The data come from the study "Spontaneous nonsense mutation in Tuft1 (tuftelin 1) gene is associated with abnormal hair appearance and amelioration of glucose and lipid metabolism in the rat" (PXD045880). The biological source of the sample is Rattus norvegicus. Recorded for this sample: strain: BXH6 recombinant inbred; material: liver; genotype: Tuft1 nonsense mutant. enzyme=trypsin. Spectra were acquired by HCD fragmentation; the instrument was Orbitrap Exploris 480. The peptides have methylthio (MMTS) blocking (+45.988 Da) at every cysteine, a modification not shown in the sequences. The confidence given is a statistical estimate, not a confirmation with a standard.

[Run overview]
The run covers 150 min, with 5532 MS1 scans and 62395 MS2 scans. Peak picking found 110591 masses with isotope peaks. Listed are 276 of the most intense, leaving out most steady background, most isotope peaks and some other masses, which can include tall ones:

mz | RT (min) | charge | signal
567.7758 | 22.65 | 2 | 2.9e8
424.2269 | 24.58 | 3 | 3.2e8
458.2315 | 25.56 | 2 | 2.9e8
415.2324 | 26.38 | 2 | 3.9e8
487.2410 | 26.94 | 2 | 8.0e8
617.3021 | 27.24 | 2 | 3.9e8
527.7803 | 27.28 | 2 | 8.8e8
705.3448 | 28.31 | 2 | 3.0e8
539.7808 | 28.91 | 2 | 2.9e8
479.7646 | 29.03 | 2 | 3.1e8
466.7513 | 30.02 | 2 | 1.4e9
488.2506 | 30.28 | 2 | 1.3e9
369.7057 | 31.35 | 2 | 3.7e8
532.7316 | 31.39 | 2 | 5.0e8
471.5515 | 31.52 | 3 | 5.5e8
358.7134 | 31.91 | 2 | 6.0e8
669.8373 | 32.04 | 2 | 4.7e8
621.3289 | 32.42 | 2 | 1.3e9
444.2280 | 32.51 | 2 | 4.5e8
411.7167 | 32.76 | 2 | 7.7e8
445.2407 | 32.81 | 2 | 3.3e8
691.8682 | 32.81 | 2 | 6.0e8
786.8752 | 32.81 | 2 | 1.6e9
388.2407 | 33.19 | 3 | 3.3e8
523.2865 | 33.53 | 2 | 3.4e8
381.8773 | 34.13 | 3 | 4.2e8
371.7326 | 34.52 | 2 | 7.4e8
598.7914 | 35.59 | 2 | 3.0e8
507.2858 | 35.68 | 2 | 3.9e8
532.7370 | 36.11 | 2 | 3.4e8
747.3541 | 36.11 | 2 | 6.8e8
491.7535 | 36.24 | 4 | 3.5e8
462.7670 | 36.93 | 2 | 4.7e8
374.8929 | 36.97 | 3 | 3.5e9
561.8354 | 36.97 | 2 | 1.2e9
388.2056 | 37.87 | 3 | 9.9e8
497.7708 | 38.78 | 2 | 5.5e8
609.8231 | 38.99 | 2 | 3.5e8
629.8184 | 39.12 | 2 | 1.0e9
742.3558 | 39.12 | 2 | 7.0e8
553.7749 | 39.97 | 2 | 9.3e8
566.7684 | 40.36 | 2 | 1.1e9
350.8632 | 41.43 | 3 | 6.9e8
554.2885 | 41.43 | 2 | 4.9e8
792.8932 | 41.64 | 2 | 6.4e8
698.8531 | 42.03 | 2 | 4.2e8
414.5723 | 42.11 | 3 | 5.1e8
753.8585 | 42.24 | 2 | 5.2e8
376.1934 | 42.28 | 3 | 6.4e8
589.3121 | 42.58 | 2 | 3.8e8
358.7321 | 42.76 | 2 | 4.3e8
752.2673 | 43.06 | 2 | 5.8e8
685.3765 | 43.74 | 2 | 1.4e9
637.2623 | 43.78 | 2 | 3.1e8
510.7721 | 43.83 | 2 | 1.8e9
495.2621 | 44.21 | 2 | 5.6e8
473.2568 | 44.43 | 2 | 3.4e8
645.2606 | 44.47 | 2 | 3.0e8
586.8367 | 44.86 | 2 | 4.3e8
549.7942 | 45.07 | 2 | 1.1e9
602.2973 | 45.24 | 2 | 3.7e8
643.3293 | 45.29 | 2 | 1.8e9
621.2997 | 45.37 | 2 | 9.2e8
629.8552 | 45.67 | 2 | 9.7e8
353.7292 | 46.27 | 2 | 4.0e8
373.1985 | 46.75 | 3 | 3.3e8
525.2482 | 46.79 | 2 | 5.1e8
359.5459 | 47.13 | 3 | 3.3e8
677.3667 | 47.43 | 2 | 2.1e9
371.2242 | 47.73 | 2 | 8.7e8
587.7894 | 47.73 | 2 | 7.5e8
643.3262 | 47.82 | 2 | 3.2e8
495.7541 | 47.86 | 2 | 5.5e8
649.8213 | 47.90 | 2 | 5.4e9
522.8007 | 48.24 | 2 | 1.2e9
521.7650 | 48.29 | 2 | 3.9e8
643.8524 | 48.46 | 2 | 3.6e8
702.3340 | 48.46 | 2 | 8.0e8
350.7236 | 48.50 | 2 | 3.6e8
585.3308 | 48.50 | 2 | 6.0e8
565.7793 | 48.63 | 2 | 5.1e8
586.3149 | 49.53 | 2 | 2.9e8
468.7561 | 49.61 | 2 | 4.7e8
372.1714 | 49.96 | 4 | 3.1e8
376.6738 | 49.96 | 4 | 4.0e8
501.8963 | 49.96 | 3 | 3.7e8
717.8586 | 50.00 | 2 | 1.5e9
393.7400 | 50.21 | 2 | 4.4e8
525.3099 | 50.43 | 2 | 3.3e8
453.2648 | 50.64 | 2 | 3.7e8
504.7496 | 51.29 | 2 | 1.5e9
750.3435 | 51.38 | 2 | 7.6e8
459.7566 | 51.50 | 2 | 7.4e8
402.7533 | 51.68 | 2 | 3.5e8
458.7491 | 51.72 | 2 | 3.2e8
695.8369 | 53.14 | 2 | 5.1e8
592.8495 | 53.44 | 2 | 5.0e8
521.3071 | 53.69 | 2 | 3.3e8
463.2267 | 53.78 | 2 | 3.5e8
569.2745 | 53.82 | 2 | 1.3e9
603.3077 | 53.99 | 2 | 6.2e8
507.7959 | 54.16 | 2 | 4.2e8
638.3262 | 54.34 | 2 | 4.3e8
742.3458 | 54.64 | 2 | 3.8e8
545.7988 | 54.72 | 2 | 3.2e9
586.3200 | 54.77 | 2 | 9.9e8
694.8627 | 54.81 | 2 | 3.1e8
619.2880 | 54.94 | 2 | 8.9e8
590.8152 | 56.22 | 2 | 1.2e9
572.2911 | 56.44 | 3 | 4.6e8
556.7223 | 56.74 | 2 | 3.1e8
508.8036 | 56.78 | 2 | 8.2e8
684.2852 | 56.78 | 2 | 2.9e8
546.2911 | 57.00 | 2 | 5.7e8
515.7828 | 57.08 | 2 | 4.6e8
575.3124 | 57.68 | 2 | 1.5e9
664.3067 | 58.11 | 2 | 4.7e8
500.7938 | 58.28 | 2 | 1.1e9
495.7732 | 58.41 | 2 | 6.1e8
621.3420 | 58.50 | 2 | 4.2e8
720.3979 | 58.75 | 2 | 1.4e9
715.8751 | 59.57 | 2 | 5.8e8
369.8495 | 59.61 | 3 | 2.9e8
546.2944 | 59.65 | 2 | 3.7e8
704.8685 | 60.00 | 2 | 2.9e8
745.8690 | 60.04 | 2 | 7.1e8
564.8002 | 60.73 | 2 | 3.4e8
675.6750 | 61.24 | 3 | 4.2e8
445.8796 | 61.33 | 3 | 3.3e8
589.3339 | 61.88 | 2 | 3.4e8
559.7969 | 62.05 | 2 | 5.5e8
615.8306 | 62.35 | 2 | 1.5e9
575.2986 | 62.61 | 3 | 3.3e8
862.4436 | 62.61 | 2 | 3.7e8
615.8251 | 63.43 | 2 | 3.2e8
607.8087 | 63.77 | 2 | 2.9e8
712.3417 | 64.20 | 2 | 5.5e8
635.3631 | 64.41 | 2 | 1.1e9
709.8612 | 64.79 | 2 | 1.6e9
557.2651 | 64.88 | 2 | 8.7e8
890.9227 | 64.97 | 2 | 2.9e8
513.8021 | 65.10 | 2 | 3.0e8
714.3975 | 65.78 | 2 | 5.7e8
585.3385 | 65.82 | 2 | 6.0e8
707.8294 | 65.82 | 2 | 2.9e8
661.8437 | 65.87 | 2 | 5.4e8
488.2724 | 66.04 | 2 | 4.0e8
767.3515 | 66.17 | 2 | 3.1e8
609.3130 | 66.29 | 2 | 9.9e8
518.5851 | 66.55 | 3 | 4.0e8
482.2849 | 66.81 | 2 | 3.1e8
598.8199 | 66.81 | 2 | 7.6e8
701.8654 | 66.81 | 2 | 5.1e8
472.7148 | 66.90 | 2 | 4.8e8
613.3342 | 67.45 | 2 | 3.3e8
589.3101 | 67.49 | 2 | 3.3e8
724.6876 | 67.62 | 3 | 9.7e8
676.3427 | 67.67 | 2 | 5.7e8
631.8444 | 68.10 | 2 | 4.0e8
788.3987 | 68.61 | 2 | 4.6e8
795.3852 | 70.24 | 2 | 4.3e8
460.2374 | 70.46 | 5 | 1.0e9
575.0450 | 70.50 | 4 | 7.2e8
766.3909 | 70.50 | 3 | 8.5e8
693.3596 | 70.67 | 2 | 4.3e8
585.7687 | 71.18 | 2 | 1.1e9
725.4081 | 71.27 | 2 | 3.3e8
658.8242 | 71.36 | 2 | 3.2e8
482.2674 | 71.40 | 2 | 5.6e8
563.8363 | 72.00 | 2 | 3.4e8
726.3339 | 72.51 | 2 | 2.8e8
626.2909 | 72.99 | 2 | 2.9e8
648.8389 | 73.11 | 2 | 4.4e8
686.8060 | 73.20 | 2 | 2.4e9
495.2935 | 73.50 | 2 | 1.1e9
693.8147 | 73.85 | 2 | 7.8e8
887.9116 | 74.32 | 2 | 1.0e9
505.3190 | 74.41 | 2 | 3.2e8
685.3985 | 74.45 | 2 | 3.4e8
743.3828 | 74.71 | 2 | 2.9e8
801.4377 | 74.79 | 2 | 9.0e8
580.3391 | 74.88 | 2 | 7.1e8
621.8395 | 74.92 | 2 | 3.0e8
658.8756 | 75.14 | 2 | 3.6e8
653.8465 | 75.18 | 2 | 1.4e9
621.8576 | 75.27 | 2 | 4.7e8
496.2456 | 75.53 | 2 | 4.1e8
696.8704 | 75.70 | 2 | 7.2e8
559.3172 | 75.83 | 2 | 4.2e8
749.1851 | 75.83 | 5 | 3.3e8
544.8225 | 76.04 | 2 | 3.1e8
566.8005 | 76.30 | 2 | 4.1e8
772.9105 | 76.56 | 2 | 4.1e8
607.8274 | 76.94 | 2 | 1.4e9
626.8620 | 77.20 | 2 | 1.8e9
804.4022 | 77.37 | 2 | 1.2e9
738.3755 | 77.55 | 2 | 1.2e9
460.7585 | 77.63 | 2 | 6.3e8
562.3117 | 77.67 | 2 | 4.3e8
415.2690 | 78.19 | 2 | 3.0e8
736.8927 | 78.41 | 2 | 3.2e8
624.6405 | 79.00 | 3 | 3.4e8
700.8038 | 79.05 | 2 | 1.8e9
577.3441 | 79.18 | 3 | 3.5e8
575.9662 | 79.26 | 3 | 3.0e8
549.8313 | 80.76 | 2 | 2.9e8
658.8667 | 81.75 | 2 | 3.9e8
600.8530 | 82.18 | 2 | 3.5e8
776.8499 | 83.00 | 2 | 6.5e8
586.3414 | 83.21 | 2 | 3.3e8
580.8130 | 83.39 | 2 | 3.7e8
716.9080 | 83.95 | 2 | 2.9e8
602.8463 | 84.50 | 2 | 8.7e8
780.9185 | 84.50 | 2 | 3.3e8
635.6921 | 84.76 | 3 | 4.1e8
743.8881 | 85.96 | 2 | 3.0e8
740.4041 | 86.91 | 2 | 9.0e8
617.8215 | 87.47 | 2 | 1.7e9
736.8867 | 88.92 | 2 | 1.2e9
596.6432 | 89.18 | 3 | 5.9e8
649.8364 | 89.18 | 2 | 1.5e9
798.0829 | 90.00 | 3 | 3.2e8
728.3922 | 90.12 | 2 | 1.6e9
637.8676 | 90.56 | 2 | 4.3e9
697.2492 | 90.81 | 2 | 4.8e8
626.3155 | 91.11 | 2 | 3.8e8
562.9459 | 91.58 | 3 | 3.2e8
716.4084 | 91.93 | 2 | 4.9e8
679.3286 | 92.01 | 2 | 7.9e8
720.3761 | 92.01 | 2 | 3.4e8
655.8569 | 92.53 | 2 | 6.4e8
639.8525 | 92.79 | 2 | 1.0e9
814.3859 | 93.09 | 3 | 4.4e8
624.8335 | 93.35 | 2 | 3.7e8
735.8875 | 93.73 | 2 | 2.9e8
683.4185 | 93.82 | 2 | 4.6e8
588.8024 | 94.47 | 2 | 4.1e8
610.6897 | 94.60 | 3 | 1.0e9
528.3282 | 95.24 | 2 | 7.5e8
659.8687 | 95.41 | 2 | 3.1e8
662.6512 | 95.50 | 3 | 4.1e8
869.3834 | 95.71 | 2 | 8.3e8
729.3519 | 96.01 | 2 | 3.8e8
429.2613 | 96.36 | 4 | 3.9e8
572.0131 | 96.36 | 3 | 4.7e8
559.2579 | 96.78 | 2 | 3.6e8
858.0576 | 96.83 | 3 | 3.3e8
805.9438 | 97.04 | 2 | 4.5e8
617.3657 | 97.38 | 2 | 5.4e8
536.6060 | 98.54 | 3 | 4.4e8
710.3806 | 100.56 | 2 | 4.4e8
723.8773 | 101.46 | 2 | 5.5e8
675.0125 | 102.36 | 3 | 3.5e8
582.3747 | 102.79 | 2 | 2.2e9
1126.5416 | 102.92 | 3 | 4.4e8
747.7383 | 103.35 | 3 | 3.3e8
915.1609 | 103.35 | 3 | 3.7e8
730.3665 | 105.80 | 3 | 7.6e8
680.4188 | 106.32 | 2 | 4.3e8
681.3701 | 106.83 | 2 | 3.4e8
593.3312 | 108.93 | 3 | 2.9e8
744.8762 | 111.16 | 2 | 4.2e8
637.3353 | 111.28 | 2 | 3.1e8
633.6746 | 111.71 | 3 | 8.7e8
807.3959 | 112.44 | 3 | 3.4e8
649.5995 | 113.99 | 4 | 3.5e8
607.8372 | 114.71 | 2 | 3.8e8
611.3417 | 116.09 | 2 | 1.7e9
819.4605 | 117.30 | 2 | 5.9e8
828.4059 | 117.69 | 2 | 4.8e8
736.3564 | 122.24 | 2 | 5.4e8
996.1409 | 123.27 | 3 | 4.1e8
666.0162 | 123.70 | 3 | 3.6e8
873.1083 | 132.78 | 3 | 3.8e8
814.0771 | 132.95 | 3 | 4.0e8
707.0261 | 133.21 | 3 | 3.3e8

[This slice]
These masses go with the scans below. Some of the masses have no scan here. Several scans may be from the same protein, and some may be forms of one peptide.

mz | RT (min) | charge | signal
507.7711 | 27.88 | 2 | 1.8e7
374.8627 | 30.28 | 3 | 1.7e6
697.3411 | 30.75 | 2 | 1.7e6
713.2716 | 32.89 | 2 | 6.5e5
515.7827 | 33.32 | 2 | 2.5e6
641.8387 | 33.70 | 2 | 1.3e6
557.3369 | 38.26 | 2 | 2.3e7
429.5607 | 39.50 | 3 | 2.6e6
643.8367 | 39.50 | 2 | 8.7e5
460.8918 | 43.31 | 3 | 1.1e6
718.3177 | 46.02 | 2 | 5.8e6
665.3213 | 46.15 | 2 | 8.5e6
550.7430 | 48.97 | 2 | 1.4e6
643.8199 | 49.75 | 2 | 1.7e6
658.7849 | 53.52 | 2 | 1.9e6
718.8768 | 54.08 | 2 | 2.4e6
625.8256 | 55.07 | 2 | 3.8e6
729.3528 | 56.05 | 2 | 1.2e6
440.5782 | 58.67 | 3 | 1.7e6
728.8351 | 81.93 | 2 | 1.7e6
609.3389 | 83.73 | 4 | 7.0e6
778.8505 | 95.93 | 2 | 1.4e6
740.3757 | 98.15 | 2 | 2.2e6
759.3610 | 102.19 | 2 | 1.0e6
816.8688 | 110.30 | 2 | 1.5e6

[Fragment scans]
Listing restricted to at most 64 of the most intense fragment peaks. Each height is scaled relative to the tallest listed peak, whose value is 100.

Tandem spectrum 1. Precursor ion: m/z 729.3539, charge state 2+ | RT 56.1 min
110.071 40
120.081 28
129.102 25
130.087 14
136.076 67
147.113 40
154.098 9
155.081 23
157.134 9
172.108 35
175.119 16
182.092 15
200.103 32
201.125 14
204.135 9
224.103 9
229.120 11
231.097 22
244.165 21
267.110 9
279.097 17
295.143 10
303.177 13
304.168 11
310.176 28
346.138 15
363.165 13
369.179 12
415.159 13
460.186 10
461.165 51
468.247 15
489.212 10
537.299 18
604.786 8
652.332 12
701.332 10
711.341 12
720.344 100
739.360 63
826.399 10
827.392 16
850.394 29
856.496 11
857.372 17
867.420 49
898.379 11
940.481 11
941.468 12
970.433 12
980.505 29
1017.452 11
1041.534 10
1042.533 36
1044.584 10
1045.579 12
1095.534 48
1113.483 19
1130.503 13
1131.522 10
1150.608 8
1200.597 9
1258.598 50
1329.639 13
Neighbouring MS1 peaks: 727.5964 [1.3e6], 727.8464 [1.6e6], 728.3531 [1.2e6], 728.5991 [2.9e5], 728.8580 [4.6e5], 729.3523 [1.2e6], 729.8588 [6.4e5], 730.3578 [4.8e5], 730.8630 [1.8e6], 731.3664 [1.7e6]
Putative peptide: QAYDLQSDNLYK (near certain, 99%)
Protein: Nebulin (Neb, A0A8I5ZRN3)
Fragment annotation:
- 129.102: y1-18
- 130.087: y1-17
- 136.076: immonium Y
- 147.113: y1
- 172.108: a2
- 182.092: b2-18
- 200.103: b2
- 201.125: int DL-28
- 229.120: int DL
- 279.097: int YD
- 310.176: y2
- 346.138: b3-17
- 363.165: b3
- 460.186: b4-18
- 461.165: b4-17
- 537.299: y4
- 652.332: y5
- 701.332: b6-18
- 720.344: p-18^2
- 739.360: y6
- 850.394: y7-17
- 867.420: y7
- 980.505: y8
- 1095.534: y9
- 1130.503: b10-18
- 1258.598: y10
- 1329.639: y11

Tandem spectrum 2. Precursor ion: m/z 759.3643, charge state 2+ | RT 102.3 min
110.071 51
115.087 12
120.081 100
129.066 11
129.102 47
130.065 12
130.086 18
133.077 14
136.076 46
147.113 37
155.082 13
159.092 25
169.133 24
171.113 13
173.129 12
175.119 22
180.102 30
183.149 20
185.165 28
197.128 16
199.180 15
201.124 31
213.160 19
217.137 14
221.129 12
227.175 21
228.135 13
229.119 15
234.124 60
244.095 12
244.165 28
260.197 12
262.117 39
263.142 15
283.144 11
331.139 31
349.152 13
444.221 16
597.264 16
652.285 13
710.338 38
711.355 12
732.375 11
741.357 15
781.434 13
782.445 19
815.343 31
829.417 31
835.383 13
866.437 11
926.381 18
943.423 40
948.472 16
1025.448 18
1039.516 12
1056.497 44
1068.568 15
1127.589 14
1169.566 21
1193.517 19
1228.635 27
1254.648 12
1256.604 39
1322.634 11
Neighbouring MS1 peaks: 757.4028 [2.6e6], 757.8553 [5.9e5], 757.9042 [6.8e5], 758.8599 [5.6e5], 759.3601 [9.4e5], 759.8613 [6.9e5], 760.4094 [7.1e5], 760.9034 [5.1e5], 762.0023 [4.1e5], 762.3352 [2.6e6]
Putative peptide: NFSLLQYQCDLK (near certain, 99%)
Protein: Nebulin (Neb, A0A8I5ZRN3)
Fragment annotation:
- 120.081: immonium F
- 129.102: y1-18
- 130.086: y1-17
- 136.076: immonium Y
- 147.113: y1
- 234.124: a2
- 260.197: y2
- 262.117: b2
- 331.139: b3-18
- 349.152: b3
- 444.221: b4-18
- 652.285: y5
- 815.343: y6
- 866.437: b7
- 926.381: y7-17
- 1056.497: y8
- 1169.566: y9
- 1256.604: y10

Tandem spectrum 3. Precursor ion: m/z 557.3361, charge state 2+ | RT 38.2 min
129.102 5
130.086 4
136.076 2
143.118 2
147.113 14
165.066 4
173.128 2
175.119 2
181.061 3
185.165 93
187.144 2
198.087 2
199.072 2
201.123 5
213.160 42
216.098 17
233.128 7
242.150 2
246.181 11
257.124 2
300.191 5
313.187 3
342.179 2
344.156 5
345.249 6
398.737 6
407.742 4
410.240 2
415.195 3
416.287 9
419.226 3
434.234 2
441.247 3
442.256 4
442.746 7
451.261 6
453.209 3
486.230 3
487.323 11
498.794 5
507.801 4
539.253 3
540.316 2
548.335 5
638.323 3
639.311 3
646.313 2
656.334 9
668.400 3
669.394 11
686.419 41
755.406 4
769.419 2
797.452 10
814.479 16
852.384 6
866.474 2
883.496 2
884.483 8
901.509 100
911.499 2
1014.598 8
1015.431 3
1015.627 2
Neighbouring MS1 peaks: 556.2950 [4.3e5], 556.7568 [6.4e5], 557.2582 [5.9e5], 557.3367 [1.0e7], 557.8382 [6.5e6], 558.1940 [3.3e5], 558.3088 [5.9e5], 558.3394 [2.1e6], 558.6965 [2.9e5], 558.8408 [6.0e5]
Putative peptide: VLSQQAAAVVK (near certain, 99%)
Protein: Adenylosuccinate lyase (Adsl, A6HSY1)
Fragment annotation:
- 129.102: y1-18
- 130.086: y1-17
- 147.113: y1
- 173.128: int LS-28
- 185.165: a2
- 198.087: int SQ-18
- 201.123: int LS
- 213.160: b2
- 216.098: int SQ
- 242.150: int AAV
- 246.181: y2
- 257.124: int QQ
- 300.191: b3
- 313.187: int AAAV
- 342.179: int QAAA
- 344.156: int SQQ
- 345.249: y3
- 407.742: y8^2
- 410.240: b4-18
- 415.195: int SQQA
- 416.287: y4
- 442.256: y9-18^2
- 442.746: y9-17^2
- 451.261: y9^2
- 487.323: y5
- 498.794: y10-18^2
- 507.801: y10^2
- 548.335: p-18^2
- 669.394: y7-17
- 686.419: y7
- 769.419: b8
- 797.452: y8-17
- 814.479: y8
- 883.496: y9-18
- 884.483: y9-17
- 901.509: y9
- 1014.598: y10

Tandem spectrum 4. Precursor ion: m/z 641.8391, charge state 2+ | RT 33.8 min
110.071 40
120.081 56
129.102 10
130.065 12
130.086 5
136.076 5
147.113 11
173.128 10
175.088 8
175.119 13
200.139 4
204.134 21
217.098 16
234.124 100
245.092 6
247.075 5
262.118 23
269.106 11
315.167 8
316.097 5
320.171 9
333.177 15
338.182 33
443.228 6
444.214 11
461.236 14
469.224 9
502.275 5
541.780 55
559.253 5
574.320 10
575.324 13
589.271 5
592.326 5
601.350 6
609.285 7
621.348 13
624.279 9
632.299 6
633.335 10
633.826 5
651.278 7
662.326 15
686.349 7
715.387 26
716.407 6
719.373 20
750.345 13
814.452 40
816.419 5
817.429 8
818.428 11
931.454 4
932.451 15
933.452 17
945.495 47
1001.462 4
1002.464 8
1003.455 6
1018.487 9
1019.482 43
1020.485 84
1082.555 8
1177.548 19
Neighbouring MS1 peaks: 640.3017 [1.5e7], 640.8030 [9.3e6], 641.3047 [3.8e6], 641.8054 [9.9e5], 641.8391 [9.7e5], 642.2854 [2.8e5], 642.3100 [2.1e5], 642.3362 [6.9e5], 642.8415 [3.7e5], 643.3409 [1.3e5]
Putative peptide: SLHMVNVQAQR (near certain, 99%)
Protein: Nebulin (Neb, A0A8I5ZRN3)
Fragment annotation:
- 110.071: immonium H
- 173.128: a2
- 175.119: y1
- 320.171: b3-18
- 338.182: b3
- 469.224: b4
- 502.275: y4
- 541.780: y9^2
- 601.350: y5
- 715.387: y6
- 814.452: y7
- 945.495: y8
- 1082.555: y9

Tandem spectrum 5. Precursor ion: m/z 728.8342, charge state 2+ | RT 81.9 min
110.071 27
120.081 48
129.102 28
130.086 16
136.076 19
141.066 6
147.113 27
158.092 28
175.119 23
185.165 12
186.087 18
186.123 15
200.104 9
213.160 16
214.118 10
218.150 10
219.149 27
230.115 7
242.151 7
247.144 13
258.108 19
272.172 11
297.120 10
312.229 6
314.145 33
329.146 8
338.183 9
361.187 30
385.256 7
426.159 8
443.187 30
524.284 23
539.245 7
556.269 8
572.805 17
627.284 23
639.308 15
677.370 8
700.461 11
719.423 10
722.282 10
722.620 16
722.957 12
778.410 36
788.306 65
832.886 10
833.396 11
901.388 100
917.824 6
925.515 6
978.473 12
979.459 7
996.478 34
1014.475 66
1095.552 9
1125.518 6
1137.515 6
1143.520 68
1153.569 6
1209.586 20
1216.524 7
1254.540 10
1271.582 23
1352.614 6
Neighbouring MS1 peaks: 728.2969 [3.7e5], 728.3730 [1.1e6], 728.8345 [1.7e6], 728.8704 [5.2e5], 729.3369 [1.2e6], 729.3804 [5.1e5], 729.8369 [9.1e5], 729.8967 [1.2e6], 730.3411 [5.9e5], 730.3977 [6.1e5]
Putative peptide: NAQEILCDSVYR (near certain, 99%)
Protein: Nebulin (Neb, A0A8I5ZRN3)
Fragment annotation:
- 136.076: immonium Y
- 158.092: a2
- 175.119: y1
- 186.087: b2
- 200.104: int AQ
- 230.115: int QE-28
- 258.108: int QE
- 297.120: b3-17
- 314.145: b3
- 329.146: int AQE
- 338.183: y2
- 426.159: b4-17
- 443.187: b4
- 524.284: y4
- 539.245: b5-17
- 556.269: b5
- 627.284: y10-18^2
- 639.308: y5
- 788.306: y6
- 901.388: y7
- 996.478: y8-18
- 1014.475: y8
- 1125.518: y9-18
- 1143.520: y9
- 1254.540: y10-17
- 1271.582: y10

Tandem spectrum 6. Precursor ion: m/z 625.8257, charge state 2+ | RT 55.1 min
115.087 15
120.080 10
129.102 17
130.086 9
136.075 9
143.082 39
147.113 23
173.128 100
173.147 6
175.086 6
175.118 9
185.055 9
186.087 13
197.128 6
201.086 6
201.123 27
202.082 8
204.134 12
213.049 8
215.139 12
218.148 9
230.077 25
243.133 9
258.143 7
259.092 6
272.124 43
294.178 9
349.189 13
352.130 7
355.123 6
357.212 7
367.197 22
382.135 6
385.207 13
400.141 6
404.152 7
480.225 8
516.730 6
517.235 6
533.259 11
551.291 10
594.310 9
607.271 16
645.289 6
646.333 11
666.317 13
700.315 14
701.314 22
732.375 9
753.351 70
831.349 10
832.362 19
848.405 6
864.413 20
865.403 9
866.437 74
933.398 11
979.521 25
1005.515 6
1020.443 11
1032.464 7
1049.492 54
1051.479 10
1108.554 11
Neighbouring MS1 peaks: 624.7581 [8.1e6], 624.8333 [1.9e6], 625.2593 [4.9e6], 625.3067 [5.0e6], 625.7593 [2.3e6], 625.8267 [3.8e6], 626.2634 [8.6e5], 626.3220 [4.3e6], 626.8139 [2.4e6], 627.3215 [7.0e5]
Putative peptide: AAEILSDNVYR (near certain, 99%)
Protein: Nebulin (Neb, A0A8I5ZRN3)
Fragment annotation:
- 115.087: a2
- 136.075: immonium Y
- 143.082: b2
- 175.118: y1
- 272.124: b3
- 357.212: a4
- 367.197: b4-18
- 385.207: b4
- 551.291: y4
- 666.317: y5
- 753.351: y6
- 866.437: y7
- 979.521: y8
- 1108.554: y9

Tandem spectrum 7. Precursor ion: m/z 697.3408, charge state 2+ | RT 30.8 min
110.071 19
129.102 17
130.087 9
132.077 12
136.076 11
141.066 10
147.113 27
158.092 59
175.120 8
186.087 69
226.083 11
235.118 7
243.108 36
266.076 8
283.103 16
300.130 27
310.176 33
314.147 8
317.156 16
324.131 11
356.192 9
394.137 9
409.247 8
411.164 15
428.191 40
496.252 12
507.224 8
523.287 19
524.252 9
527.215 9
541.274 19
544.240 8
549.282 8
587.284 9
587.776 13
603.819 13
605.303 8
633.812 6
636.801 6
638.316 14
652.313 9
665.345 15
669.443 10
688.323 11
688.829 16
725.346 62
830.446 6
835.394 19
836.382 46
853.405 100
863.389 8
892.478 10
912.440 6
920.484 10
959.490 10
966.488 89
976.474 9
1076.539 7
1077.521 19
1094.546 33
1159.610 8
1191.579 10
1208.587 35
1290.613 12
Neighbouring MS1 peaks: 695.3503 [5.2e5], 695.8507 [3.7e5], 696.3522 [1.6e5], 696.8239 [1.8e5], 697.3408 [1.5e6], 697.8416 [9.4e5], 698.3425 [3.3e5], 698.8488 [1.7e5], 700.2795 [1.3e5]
Putative peptide: NANQIQSDNVYK (near certain, 99%)
Protein: Nebulin (Neb, A0A8I5ZRN3)
Fragment annotation:
- 129.102: y1-18
- 130.087: y1-17
- 136.076: immonium Y
- 147.113: y1
- 158.092: a2
- 186.087: b2
- 243.108: int NQ
- 283.103: b3-17
- 300.130: b3
- 310.176: y2
- 314.147: int ANQ
- 356.192: int NQI
- 409.247: y3
- 411.164: b4-17
- 428.191: b4
- 523.287: y4
- 541.274: b5
- 638.316: y5
- 688.829: p-17^2
- 725.346: y6
- 835.394: y7-18
- 836.382: y7-17
- 853.405: y7
- 966.488: y8
- 1076.539: y9-18
- 1077.521: y9-17
- 1094.546: y9
- 1208.587: y10

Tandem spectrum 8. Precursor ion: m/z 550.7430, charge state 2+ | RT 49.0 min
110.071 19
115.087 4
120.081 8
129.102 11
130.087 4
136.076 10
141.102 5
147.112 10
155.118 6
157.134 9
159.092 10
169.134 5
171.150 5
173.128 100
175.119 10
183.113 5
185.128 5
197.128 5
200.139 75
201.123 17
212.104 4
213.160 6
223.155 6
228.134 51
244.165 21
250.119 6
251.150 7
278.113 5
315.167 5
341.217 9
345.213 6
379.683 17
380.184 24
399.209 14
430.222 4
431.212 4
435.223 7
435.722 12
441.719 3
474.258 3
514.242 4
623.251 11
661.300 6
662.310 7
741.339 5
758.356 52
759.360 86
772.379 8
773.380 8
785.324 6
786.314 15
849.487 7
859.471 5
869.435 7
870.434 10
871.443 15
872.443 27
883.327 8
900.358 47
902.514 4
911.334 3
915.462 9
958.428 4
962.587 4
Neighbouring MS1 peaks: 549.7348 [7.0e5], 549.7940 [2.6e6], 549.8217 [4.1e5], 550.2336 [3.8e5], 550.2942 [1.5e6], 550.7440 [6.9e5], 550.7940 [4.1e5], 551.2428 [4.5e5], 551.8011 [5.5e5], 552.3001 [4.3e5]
Putative peptide: SINYCETPK (near certain, 99%)
Protein: Nebulin (Neb, A0A8I5ZRN3)
Fragment annotation:
- 129.102: y1-18
- 130.087: y1-17
- 136.076: immonium Y
- 147.112: y1
- 173.128: a2
- 183.113: b2-18
- 201.123: b2
- 244.165: y2
- 315.167: b3
- 345.213: y3
- 474.258: y4
- 623.251: y5
- 786.314: y6
- 883.327: y7-17
- 900.358: y7

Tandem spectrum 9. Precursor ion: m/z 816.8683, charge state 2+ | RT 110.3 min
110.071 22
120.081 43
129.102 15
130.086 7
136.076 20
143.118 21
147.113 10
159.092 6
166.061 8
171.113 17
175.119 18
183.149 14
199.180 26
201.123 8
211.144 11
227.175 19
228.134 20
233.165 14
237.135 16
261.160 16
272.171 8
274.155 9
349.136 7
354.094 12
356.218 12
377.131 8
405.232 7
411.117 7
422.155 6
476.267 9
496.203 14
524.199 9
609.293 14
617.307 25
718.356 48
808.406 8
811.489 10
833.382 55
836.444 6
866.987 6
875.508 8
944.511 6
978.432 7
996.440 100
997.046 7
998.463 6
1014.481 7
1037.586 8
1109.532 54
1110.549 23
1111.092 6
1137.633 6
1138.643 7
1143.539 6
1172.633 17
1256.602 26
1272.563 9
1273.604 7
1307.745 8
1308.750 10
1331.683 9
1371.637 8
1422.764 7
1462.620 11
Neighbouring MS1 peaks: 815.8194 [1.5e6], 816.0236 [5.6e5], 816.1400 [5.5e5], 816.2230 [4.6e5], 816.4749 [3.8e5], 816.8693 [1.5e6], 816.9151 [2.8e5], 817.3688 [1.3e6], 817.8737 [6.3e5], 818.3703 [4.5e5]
Putative peptide: GLGCFLYDTPDMVR (near certain, 99%)
Protein: Nebulin (Neb, A0A8I5ZRN3)
Fragment annotation:
- 120.081: immonium F
- 136.076: immonium Y
- 143.118: a2
- 171.113: b2
- 175.119: y1
- 228.134: b3
- 233.165: int FL-28
- 261.160: int FL
- 349.136: a4
- 354.094: int GCF
- 377.131: b4
- 405.232: y3
- 496.203: a5
- 524.199: b5
- 617.307: y5
- 718.356: y6
- 833.382: y7
- 978.432: y8-18
- 996.440: y8
- 1109.532: y9
- 1256.602: y10
- 1462.620: y12

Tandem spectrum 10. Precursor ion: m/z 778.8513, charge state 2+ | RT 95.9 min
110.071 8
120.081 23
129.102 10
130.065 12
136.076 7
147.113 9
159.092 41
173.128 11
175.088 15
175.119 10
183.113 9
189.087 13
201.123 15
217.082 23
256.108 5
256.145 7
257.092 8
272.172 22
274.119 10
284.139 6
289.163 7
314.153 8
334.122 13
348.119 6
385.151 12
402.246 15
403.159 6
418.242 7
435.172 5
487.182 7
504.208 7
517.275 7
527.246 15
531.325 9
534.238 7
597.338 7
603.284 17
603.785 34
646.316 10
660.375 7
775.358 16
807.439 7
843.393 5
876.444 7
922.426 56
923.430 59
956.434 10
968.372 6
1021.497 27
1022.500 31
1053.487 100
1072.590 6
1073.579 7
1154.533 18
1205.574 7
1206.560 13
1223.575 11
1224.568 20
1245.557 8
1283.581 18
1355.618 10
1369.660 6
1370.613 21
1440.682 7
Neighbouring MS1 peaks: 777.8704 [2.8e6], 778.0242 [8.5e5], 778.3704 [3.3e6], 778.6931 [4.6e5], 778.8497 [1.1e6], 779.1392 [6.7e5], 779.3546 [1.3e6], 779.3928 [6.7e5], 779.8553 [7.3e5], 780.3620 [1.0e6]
Putative peptide: WSETPCFEIATAR (near certain, 99%)
Protein: Nebulin (Neb, A0A8I5ZRN3)
Fragment annotation:
- 120.081: immonium F
- 159.092: immonium W
- 175.119: y1
- 256.108: b2-18
- 274.119: b2
- 385.151: b3-18
- 403.159: b3
- 418.242: y4
- 504.208: b4
- 527.246: y9^2
- 531.325: y5
- 660.375: y6
- 807.439: y7
- 956.434: y8
- 1053.487: y9
- 1154.533: y10
- 1283.581: y11
- 1370.613: y12
Probable co-eluting peptide: VTM[Oxidation]WVFEEDIGGR, 2+, precursor 777.87. Ions: b2 201.123, y3 289.163, y4 402.246, y5 517.275, b4 534.238, y6 646.316, y7 775.358, y8 922.426, y9 1021.497

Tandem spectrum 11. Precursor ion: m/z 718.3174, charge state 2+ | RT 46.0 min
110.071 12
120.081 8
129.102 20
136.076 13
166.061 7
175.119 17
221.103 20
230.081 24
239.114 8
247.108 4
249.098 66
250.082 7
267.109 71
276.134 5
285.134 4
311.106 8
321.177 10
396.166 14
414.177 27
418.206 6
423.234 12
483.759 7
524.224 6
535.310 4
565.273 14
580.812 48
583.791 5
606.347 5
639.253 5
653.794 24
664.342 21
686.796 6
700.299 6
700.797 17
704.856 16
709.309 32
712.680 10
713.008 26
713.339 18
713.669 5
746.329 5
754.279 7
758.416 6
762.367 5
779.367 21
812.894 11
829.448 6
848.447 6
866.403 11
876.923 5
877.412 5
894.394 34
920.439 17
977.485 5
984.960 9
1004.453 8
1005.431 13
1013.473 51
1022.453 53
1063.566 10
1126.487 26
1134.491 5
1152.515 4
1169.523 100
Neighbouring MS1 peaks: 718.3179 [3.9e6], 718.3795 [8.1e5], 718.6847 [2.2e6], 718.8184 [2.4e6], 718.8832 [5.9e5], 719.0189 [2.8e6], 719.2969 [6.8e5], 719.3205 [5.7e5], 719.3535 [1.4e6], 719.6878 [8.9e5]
Putative peptide: EHFQDDVFNER (near certain, 99%)
Protein: Nicotinamide phosphoribosyltransferase (Nampt, Q80Z29)
Fragment annotation:
- 110.071: immonium H
- 120.081: immonium F
- 175.119: y1
- 239.114: a2
- 249.098: b2-18
- 267.109: b2
- 285.134: int HF
- 396.166: b3-18
- 414.177: b3
- 418.206: y3
- 524.224: b4-18
- 565.273: y4
- 639.253: b5-18
- 653.794: y10^2
- 664.342: y5
- 709.309: p-18^2
- 754.279: b6-18
- 779.367: y6
- 894.394: y7
- 1005.431: y8-17
- 1022.453: y8
- 1169.523: y9
Probable co-eluting peptide: FGAPPHAGGGIGLER, 2+, precursor 718.38. Ions: b3 276.134, y8 758.416, y9 829.448, y11 1063.566

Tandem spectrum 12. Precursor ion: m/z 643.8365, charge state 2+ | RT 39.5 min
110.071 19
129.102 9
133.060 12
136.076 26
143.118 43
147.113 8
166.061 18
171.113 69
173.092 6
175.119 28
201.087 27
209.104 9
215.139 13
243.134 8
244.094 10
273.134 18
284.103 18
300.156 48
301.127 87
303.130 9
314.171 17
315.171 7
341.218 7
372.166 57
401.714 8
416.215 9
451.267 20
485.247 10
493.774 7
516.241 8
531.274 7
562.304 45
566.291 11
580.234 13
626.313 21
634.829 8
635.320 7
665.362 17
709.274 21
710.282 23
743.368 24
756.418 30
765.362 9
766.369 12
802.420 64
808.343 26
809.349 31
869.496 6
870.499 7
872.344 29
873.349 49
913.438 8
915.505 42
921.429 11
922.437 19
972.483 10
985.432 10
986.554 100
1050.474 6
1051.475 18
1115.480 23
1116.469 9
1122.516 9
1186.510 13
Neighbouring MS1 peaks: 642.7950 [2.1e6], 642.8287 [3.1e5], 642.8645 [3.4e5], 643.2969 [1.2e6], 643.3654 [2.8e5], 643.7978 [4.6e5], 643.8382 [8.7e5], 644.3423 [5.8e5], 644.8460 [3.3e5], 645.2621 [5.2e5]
Putative peptide: YHAIHVDIYR (near certain, 99%)
Protein: Methionine--tRNA ligase, cytoplasmic (Mars1, D3Z941)
Fragment annotation:
- 110.071: immonium H
- 136.076: immonium Y
- 175.119: y1
- 209.104: int HA
- 273.134: a2
- 301.127: b2
- 372.166: b3
- 401.714: y6^2
- 451.267: y3
- 485.247: b4
- 493.774: y8^2
- 562.304: y9^2
- 566.291: y4
- 634.829: p-18^2
- 635.320: p-17^2
- 665.362: y5
- 802.420: y6
- 915.505: y7

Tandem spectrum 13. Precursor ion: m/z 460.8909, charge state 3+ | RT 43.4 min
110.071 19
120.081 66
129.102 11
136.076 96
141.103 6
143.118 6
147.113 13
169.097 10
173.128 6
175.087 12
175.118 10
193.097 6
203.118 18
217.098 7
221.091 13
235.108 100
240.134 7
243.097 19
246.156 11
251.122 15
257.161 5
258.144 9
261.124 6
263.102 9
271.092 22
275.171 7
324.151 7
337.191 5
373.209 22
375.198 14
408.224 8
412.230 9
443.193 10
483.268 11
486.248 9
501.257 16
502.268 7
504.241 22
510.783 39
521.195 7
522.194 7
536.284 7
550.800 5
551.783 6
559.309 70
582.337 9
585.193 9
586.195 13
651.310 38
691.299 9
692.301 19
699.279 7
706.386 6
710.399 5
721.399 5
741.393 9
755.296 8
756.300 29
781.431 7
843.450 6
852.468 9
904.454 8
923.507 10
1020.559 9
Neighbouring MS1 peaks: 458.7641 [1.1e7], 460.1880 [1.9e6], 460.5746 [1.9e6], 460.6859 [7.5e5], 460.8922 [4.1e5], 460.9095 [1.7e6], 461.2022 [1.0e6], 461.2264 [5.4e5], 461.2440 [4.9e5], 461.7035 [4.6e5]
Putative peptide: FMTPYIEHSQK (near certain, 98%)
Protein: Nebulin (Neb, A0A8I5ZRN3)
Fragment annotation:
- 110.071: immonium H
- 120.081: immonium F
- 129.102: y1-18
- 136.076: immonium Y
- 147.113: y1
- 251.122: a2
- 257.161: y2-18
- 258.144: y2-17
- 275.171: y2
- 501.257: y8^2
- 551.783: y9^2
- 741.393: y6
- 904.454: y7

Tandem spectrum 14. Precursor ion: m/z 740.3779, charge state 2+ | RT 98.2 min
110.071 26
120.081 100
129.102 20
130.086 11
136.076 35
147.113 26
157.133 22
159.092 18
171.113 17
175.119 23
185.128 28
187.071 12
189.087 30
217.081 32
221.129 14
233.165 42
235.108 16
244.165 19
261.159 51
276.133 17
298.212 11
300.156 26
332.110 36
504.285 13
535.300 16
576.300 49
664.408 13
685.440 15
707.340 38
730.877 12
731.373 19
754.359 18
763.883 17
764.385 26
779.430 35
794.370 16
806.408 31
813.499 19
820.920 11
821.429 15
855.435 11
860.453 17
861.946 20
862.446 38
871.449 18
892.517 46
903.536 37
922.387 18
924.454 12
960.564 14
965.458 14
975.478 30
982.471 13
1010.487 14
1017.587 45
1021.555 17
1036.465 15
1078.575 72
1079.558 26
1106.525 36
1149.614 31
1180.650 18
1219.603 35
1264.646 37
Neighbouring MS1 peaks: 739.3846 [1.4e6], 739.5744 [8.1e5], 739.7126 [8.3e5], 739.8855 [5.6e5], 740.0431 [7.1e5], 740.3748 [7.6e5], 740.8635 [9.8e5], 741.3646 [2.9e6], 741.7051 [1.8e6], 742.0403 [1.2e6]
Putative peptide: IFLMDLNEPYPK (very likely, 90%)
Protein: Serum paraoxonase/lactonase 3 (Pon3, Q68FP2)
Fragment annotation:
- 120.081: immonium F
- 129.102: y1-18
- 130.086: y1-17
- 136.076: immonium Y
- 147.113: y1
- 233.165: a2
- 244.165: y2
- 261.159: b2
- 504.285: y4
- 731.373: p-18^2
- 860.453: y7
- 975.478: y8
- 1106.525: y9
- 1219.603: y10
Probable co-eluting peptide: SEDAGELDFSGLLK, 2+, precursor 740.86. Ions: b2 217.081, b3 332.110, y7 779.430, y8 892.517, y9 1021.555, y10 1078.575, y11 1149.614, y12 1264.646

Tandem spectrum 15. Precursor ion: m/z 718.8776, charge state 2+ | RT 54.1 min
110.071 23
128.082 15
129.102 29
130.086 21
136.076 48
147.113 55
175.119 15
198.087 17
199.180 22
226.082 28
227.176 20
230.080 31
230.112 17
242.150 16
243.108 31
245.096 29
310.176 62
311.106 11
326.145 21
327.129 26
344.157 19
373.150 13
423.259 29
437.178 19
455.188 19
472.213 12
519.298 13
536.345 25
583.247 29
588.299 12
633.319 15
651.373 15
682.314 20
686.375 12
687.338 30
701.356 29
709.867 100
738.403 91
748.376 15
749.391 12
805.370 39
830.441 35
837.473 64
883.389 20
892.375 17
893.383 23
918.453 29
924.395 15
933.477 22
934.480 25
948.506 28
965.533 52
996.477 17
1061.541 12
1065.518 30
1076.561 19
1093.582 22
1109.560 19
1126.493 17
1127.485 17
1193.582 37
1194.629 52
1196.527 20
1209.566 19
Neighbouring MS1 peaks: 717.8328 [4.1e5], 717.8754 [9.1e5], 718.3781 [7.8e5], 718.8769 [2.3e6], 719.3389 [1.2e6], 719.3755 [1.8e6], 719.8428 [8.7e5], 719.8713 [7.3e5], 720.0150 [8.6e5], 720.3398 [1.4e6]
Putative peptide: QNTQQVSDILYK (near certain, 99%)
Protein: Nebulin (Neb, A0A8I5ZRN3)
Fragment annotation:
- 129.102: y1-18
- 130.086: y1-17
- 136.076: immonium Y
- 147.113: y1
- 199.180: int IL-28
- 226.082: b2-17
- 227.176: int IL
- 230.112: int TQ
- 243.108: b2
- 310.176: y2
- 326.145: b3-18
- 327.129: b3-17
- 344.157: b3
- 423.259: y3
- 455.188: b4-17
- 472.213: b4
- 536.345: y4
- 583.247: b5-17
- 651.373: y5
- 682.314: b6-17
- 709.867: p-18^2
- 738.403: y6
- 837.473: y7
- 883.389: b8-18
- 948.506: y8-17
- 965.533: y8
- 996.477: b9-18
- 1076.561: y9-17
- 1093.582: y9
- 1109.560: b10-18
- 1194.629: y10

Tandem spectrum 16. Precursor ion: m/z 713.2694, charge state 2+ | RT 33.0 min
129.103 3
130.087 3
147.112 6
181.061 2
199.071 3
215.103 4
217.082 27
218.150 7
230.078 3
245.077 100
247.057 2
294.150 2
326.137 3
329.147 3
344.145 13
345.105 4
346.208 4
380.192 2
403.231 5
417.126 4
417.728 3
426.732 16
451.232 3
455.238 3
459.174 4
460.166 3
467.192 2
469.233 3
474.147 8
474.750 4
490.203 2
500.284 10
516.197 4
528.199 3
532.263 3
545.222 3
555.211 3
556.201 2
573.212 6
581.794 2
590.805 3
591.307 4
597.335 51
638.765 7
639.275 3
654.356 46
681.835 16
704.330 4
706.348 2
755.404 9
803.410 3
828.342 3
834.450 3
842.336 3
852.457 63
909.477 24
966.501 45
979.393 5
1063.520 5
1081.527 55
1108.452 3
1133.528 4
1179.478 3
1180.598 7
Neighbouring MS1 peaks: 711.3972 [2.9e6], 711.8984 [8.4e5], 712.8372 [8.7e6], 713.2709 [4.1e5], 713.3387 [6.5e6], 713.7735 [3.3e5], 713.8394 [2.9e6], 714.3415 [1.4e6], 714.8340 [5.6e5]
Putative peptide: CPAEHEEDMYR (very likely, 90%)
Protein: ubiquitinyl hydrolase 1 (Otulin, B0BMY6)
Fragment annotation:
- 247.057: b2
- 490.203: y7^2
- 638.765: y10^2
- 842.336: y6
- 979.393: y7
- 1108.452: y8
- 1179.478: y9
Probable co-eluting peptide: DEVDGGPTGPPGGAAK, 2+, precursor 712.84. Ions: y1 147.112, y2 218.150, b2 245.077, b3 344.145, y4 346.208, y5 403.231, b4 459.174, y6 500.284, b5 516.197, b6 573.212, y7 597.335, y8 654.356, y9 755.404, b9 828.342, y10 852.457, y11 909.477, y12 966.501, y13 1081.527, y14 1180.598

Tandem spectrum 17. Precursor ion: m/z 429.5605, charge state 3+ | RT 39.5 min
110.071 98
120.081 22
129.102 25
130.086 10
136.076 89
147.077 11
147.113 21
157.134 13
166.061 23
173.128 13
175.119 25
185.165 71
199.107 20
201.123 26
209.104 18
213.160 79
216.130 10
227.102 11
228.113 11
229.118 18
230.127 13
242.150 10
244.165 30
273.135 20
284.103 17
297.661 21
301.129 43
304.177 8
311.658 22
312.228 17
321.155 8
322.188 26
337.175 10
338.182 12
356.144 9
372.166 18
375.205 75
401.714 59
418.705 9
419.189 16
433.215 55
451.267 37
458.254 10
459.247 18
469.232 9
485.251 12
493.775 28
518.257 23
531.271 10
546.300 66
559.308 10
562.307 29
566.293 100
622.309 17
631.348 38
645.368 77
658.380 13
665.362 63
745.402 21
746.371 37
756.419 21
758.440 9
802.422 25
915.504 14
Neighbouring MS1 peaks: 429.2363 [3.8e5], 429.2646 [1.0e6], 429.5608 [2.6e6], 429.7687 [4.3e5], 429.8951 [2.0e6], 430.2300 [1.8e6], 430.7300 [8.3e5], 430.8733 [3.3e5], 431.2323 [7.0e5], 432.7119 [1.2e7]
Same neutral mass as scan 12, at another charge and at about the same time. Shared peaks include scan 12's y3, y4, y5, y6, y6^2, y7, y8^2 and y9^2.
Putative peptide: YHAIHVDIYR (near certain, 99%)
Protein: Methionine--tRNA ligase, cytoplasmic (Mars1, D3Z941)
Fragment annotation:
- 110.071: immonium H
- 136.076: immonium Y
- 175.119: y1
- 201.123: int DI-28
- 209.104: int HA
- 229.118: int DI
- 273.135: a2
- 301.129: b2
- 311.658: b5^2
- 321.155: y2-17
- 322.188: int HAI
- 338.182: y2
- 372.166: b3
- 375.205: y9^3
- 401.714: y6^2
- 418.705: b7^2
- 451.267: y3
- 458.254: y7^2
- 459.247: int HAIH
- 485.251: b4
- 493.775: y8^2
- 562.307: y9^2
- 566.293: y4
- 622.309: b5
- 665.362: y5
- 802.422: y6
- 915.504: y7

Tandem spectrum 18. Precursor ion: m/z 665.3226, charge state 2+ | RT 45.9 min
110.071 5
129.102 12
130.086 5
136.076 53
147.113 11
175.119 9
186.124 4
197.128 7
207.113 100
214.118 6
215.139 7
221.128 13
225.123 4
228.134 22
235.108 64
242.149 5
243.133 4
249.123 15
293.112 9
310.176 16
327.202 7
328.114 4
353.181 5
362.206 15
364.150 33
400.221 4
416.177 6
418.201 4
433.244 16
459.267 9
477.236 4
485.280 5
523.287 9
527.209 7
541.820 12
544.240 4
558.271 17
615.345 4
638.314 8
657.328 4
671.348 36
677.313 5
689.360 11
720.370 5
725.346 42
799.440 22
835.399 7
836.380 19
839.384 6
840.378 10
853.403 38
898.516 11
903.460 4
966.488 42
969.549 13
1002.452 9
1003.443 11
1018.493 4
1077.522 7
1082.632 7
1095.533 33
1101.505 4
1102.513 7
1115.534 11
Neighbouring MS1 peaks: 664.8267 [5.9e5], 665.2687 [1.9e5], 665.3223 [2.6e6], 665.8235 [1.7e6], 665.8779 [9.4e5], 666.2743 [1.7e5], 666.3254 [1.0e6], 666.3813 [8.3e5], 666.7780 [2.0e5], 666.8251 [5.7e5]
Putative peptide: AYELQSDNVYK (near certain, 99%)
Protein: Nebulin (Neb, A0A8I5ZRN3)
Fragment annotation:
- 129.102: y1-18
- 130.086: y1-17
- 136.076: immonium Y
- 147.113: y1
- 186.124: int NV-28
- 207.113: a2
- 214.118: int NV
- 215.139: int EL-28
- 225.123: int EL-18
- 235.108: b2
- 242.149: int LQ
- 243.133: int EL
- 293.112: int YE
- 310.176: y2
- 364.150: b3
- 416.177: int SDNV
- 418.201: y7-18^2
- 477.236: b4
- 523.287: y4
- 638.314: y5
- 725.346: y6
- 835.399: y7-18
- 836.380: y7-17
- 853.403: y7
- 966.488: y8
- 1002.452: b9-18
- 1003.443: b9-17
- 1077.522: y9-18
- 1095.533: y9

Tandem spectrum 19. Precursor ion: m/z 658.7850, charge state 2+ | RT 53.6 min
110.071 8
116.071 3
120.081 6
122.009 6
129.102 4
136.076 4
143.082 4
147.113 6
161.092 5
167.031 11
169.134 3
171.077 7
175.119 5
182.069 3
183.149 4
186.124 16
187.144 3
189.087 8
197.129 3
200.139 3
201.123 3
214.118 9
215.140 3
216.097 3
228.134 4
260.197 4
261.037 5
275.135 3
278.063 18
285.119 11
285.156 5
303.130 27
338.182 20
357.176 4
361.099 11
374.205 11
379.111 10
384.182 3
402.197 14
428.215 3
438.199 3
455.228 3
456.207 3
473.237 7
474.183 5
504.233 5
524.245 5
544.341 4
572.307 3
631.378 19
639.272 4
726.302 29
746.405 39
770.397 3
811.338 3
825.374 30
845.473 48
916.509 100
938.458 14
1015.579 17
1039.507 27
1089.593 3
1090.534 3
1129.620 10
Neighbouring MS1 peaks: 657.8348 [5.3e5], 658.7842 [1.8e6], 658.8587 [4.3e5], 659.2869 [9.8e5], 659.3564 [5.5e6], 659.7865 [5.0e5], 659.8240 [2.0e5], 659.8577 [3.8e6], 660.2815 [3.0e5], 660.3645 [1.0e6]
Putative peptide: CQTLVSDADYR (near certain, 99%)
Protein: Nebulin (Neb, A0A8I5ZRN3)
Fragment annotation:
- 122.009: a1
- 136.076: immonium Y
- 175.119: y1
- 261.037: b2-17
- 278.063: b2
- 338.182: y2
- 361.099: b3-18
- 379.111: b3
- 474.183: b4-18
- 524.245: y4
- 639.272: y5
- 726.302: y6
- 825.374: y7
- 938.458: y8
- 1039.507: y9

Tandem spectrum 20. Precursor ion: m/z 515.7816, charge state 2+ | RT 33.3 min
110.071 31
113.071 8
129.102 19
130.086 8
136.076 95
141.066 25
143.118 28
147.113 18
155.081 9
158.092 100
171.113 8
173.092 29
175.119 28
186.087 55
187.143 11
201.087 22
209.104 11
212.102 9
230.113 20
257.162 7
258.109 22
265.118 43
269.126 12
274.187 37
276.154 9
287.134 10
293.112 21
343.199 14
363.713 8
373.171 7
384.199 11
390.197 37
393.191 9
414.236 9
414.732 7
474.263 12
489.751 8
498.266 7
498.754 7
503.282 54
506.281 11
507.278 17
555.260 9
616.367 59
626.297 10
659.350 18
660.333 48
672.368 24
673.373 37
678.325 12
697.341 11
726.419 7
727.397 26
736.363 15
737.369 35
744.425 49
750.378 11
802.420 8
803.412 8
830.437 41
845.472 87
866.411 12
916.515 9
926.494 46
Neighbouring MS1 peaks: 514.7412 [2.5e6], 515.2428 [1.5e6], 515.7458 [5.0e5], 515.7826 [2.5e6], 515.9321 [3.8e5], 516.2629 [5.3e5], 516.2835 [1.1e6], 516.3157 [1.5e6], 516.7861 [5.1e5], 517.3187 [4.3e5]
Putative peptide: NATQILNEK (near certain, 99%)
Protein: Nebulin (Neb, A0A8I5ZRN3)
Fragment annotation:
- 129.102: y1-18
- 130.086: y1-17
- 147.113: y1
- 158.092: a2
- 186.087: b2
- 269.126: b3-18
- 276.154: y2
- 287.134: b3
- 343.199: int TQI
- 363.713: y6-18^2
- 373.171: y3-17
- 390.197: y3
- 414.236: y7-18^2
- 503.282: y4
- 616.367: y5
- 726.419: y6-18
- 727.397: y6-17
- 744.425: y6
- 845.472: y7
- 916.515: y8

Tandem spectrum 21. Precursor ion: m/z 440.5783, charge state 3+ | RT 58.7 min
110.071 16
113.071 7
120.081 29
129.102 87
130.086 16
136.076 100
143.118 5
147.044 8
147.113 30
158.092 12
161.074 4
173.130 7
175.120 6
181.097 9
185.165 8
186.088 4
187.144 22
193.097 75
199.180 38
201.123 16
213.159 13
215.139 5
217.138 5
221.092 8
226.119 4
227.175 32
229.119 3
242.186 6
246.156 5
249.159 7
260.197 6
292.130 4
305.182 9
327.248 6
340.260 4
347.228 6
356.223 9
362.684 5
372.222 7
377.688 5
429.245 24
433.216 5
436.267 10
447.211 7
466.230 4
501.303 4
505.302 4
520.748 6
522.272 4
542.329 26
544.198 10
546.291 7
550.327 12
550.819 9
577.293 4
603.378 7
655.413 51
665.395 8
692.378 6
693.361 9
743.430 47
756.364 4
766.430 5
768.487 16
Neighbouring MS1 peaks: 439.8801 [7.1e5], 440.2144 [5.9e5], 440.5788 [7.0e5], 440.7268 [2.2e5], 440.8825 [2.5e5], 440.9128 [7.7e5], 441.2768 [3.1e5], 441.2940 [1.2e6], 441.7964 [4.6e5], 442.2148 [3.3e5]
Putative peptide: GYDLKPDAISIK (near certain, 99%)
Protein: Nebulin (Neb, A0A8I5ZRN3)
Fragment annotation:
- 129.102: y1-18
- 130.086: y1-17
- 136.076: immonium Y
- 147.113: y1
- 193.097: a2
- 221.092: b2
- 242.186: y2-18
- 260.197: y2
- 347.228: y3
- 372.222: y7^2
- 436.267: y8^2
- 550.327: y10^2
- 577.293: b5
- 743.430: y7
Probable co-eluting peptide: LLIIGPQK, 2+, precursor 441.29. Ions: b2 227.175, b3 340.260, y4 429.245, y5 542.329, y6 655.413

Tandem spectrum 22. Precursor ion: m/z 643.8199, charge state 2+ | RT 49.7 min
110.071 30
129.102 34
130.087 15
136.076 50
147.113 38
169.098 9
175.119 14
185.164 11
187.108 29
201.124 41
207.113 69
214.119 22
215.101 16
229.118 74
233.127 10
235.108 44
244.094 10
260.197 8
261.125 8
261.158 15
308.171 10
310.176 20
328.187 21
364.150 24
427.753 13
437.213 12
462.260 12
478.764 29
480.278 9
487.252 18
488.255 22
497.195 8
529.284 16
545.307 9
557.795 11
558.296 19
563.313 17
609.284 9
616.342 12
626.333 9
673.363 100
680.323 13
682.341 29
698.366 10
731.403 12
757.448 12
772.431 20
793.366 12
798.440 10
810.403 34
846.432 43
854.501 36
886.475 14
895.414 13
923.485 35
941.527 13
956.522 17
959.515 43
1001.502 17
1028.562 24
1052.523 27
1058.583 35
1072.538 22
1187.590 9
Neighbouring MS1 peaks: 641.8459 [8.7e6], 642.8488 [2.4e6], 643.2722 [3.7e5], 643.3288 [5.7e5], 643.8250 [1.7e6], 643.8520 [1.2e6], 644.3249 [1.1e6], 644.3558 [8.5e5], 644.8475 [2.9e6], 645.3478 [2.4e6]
Putative peptide: AYELQSDAVYK (near certain, 99%)
Protein: Nebulin (Neb, A0A8I5ZRN3)
Fragment annotation:
- 129.102: y1-18
- 130.087: y1-17
- 136.076: immonium Y
- 147.113: y1
- 207.113: a2
- 235.108: b2
- 310.176: y2
- 364.150: b3
- 480.278: y4
- 682.341: y6
- 793.366: y7-17
- 810.403: y7
- 923.485: y8
- 1052.523: y9

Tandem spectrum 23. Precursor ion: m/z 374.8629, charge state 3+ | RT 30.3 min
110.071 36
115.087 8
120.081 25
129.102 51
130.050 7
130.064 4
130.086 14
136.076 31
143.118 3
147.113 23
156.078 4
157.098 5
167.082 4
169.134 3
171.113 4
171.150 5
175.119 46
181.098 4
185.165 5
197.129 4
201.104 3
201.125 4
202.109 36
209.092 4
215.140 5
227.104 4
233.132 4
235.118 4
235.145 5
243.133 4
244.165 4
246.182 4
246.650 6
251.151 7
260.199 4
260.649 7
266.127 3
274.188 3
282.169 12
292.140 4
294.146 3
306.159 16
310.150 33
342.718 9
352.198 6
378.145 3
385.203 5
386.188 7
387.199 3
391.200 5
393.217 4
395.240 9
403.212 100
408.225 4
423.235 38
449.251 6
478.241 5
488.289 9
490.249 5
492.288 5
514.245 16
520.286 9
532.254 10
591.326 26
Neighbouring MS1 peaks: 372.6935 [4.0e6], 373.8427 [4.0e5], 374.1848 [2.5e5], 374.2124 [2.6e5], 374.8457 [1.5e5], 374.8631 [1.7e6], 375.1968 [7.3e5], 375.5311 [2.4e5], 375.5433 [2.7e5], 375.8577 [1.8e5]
Putative peptide: ATHLPAEPMR (near certain, 99%)
Protein: Ubiquitin carboxyl-terminal hydrolase 47 (Usp47, A0A8I6A571)
Fragment annotation:
- 110.071: immonium H
- 175.119: y1
- 202.109: y3^2
- 209.092: int EP-18
- 227.104: int EP
- 251.151: int HL
- 260.649: b5^2
- 292.140: b3-18
- 306.159: y2
- 310.150: b3
- 352.198: int THL
- 385.203: y3-18
- 386.188: y3-17
- 395.240: a4
- 403.212: y3
- 423.235: b4
- 449.251: int THLP
- 514.245: y4-18
- 520.286: b5
- 532.254: y4
- 591.326: b6

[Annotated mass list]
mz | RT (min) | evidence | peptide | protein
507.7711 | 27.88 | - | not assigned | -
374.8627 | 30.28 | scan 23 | ATHLPAEPMR | Usp47
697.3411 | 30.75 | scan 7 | NANQIQSDNVYK | Neb
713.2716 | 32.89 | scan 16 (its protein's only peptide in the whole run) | CPAEHEEDMYR | Otulin (rests on one peptide)
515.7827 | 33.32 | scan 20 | NATQILNEK | Neb
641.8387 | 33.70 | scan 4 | SLHMVNVQAQR | Neb
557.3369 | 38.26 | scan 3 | VLSQQAAAVVK | Adsl
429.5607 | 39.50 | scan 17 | YHAIHVDIYR | Mars1
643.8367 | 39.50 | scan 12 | YHAIHVDIYR | Mars1
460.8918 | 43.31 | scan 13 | FMTPYIEHSQK | Neb
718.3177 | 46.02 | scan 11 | EHFQDDVFNER | Nampt
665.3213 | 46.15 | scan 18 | AYELQSDNVYK | Neb
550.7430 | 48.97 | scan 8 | SINYCETPK | Neb
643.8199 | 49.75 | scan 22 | AYELQSDAVYK | Neb
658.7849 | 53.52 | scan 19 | CQTLVSDADYR | Neb
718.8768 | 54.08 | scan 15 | QNTQQVSDILYK | Neb
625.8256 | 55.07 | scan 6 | AAEILSDNVYR | Neb
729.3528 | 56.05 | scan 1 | QAYDLQSDNLYK | Neb
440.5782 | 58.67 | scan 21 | GYDLKPDAISIK | Neb
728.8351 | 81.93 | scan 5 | NAQEILCDSVYR | Neb
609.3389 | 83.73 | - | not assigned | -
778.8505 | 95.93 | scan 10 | WSETPCFEIATAR | Neb
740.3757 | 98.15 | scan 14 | IFLMDLNEPYPK | Pon3
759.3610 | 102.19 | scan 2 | NFSLLQYQCDLK | Neb
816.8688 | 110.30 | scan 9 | GLGCFLYDTPDMVR | Neb

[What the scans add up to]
- Scans 1, 2, 4, 5, 6, 7, 8, 9, 10, 13, 15, 18, 19, 20, 21 and 22: 16 peptides of Nebulin (Neb, A0A8I5ZRN3). These scans cover residues 76-86, 284-296, 393-401, 1246-1257, 1421-1432, 1790-1801, 2610-2620, 2640-2651, 3162-3172, 4342-4352, 4619-4630, 4827-4837, 5824-5837, 6760-6768, 6872-6883 and 7374-7384 of its 7523 residues.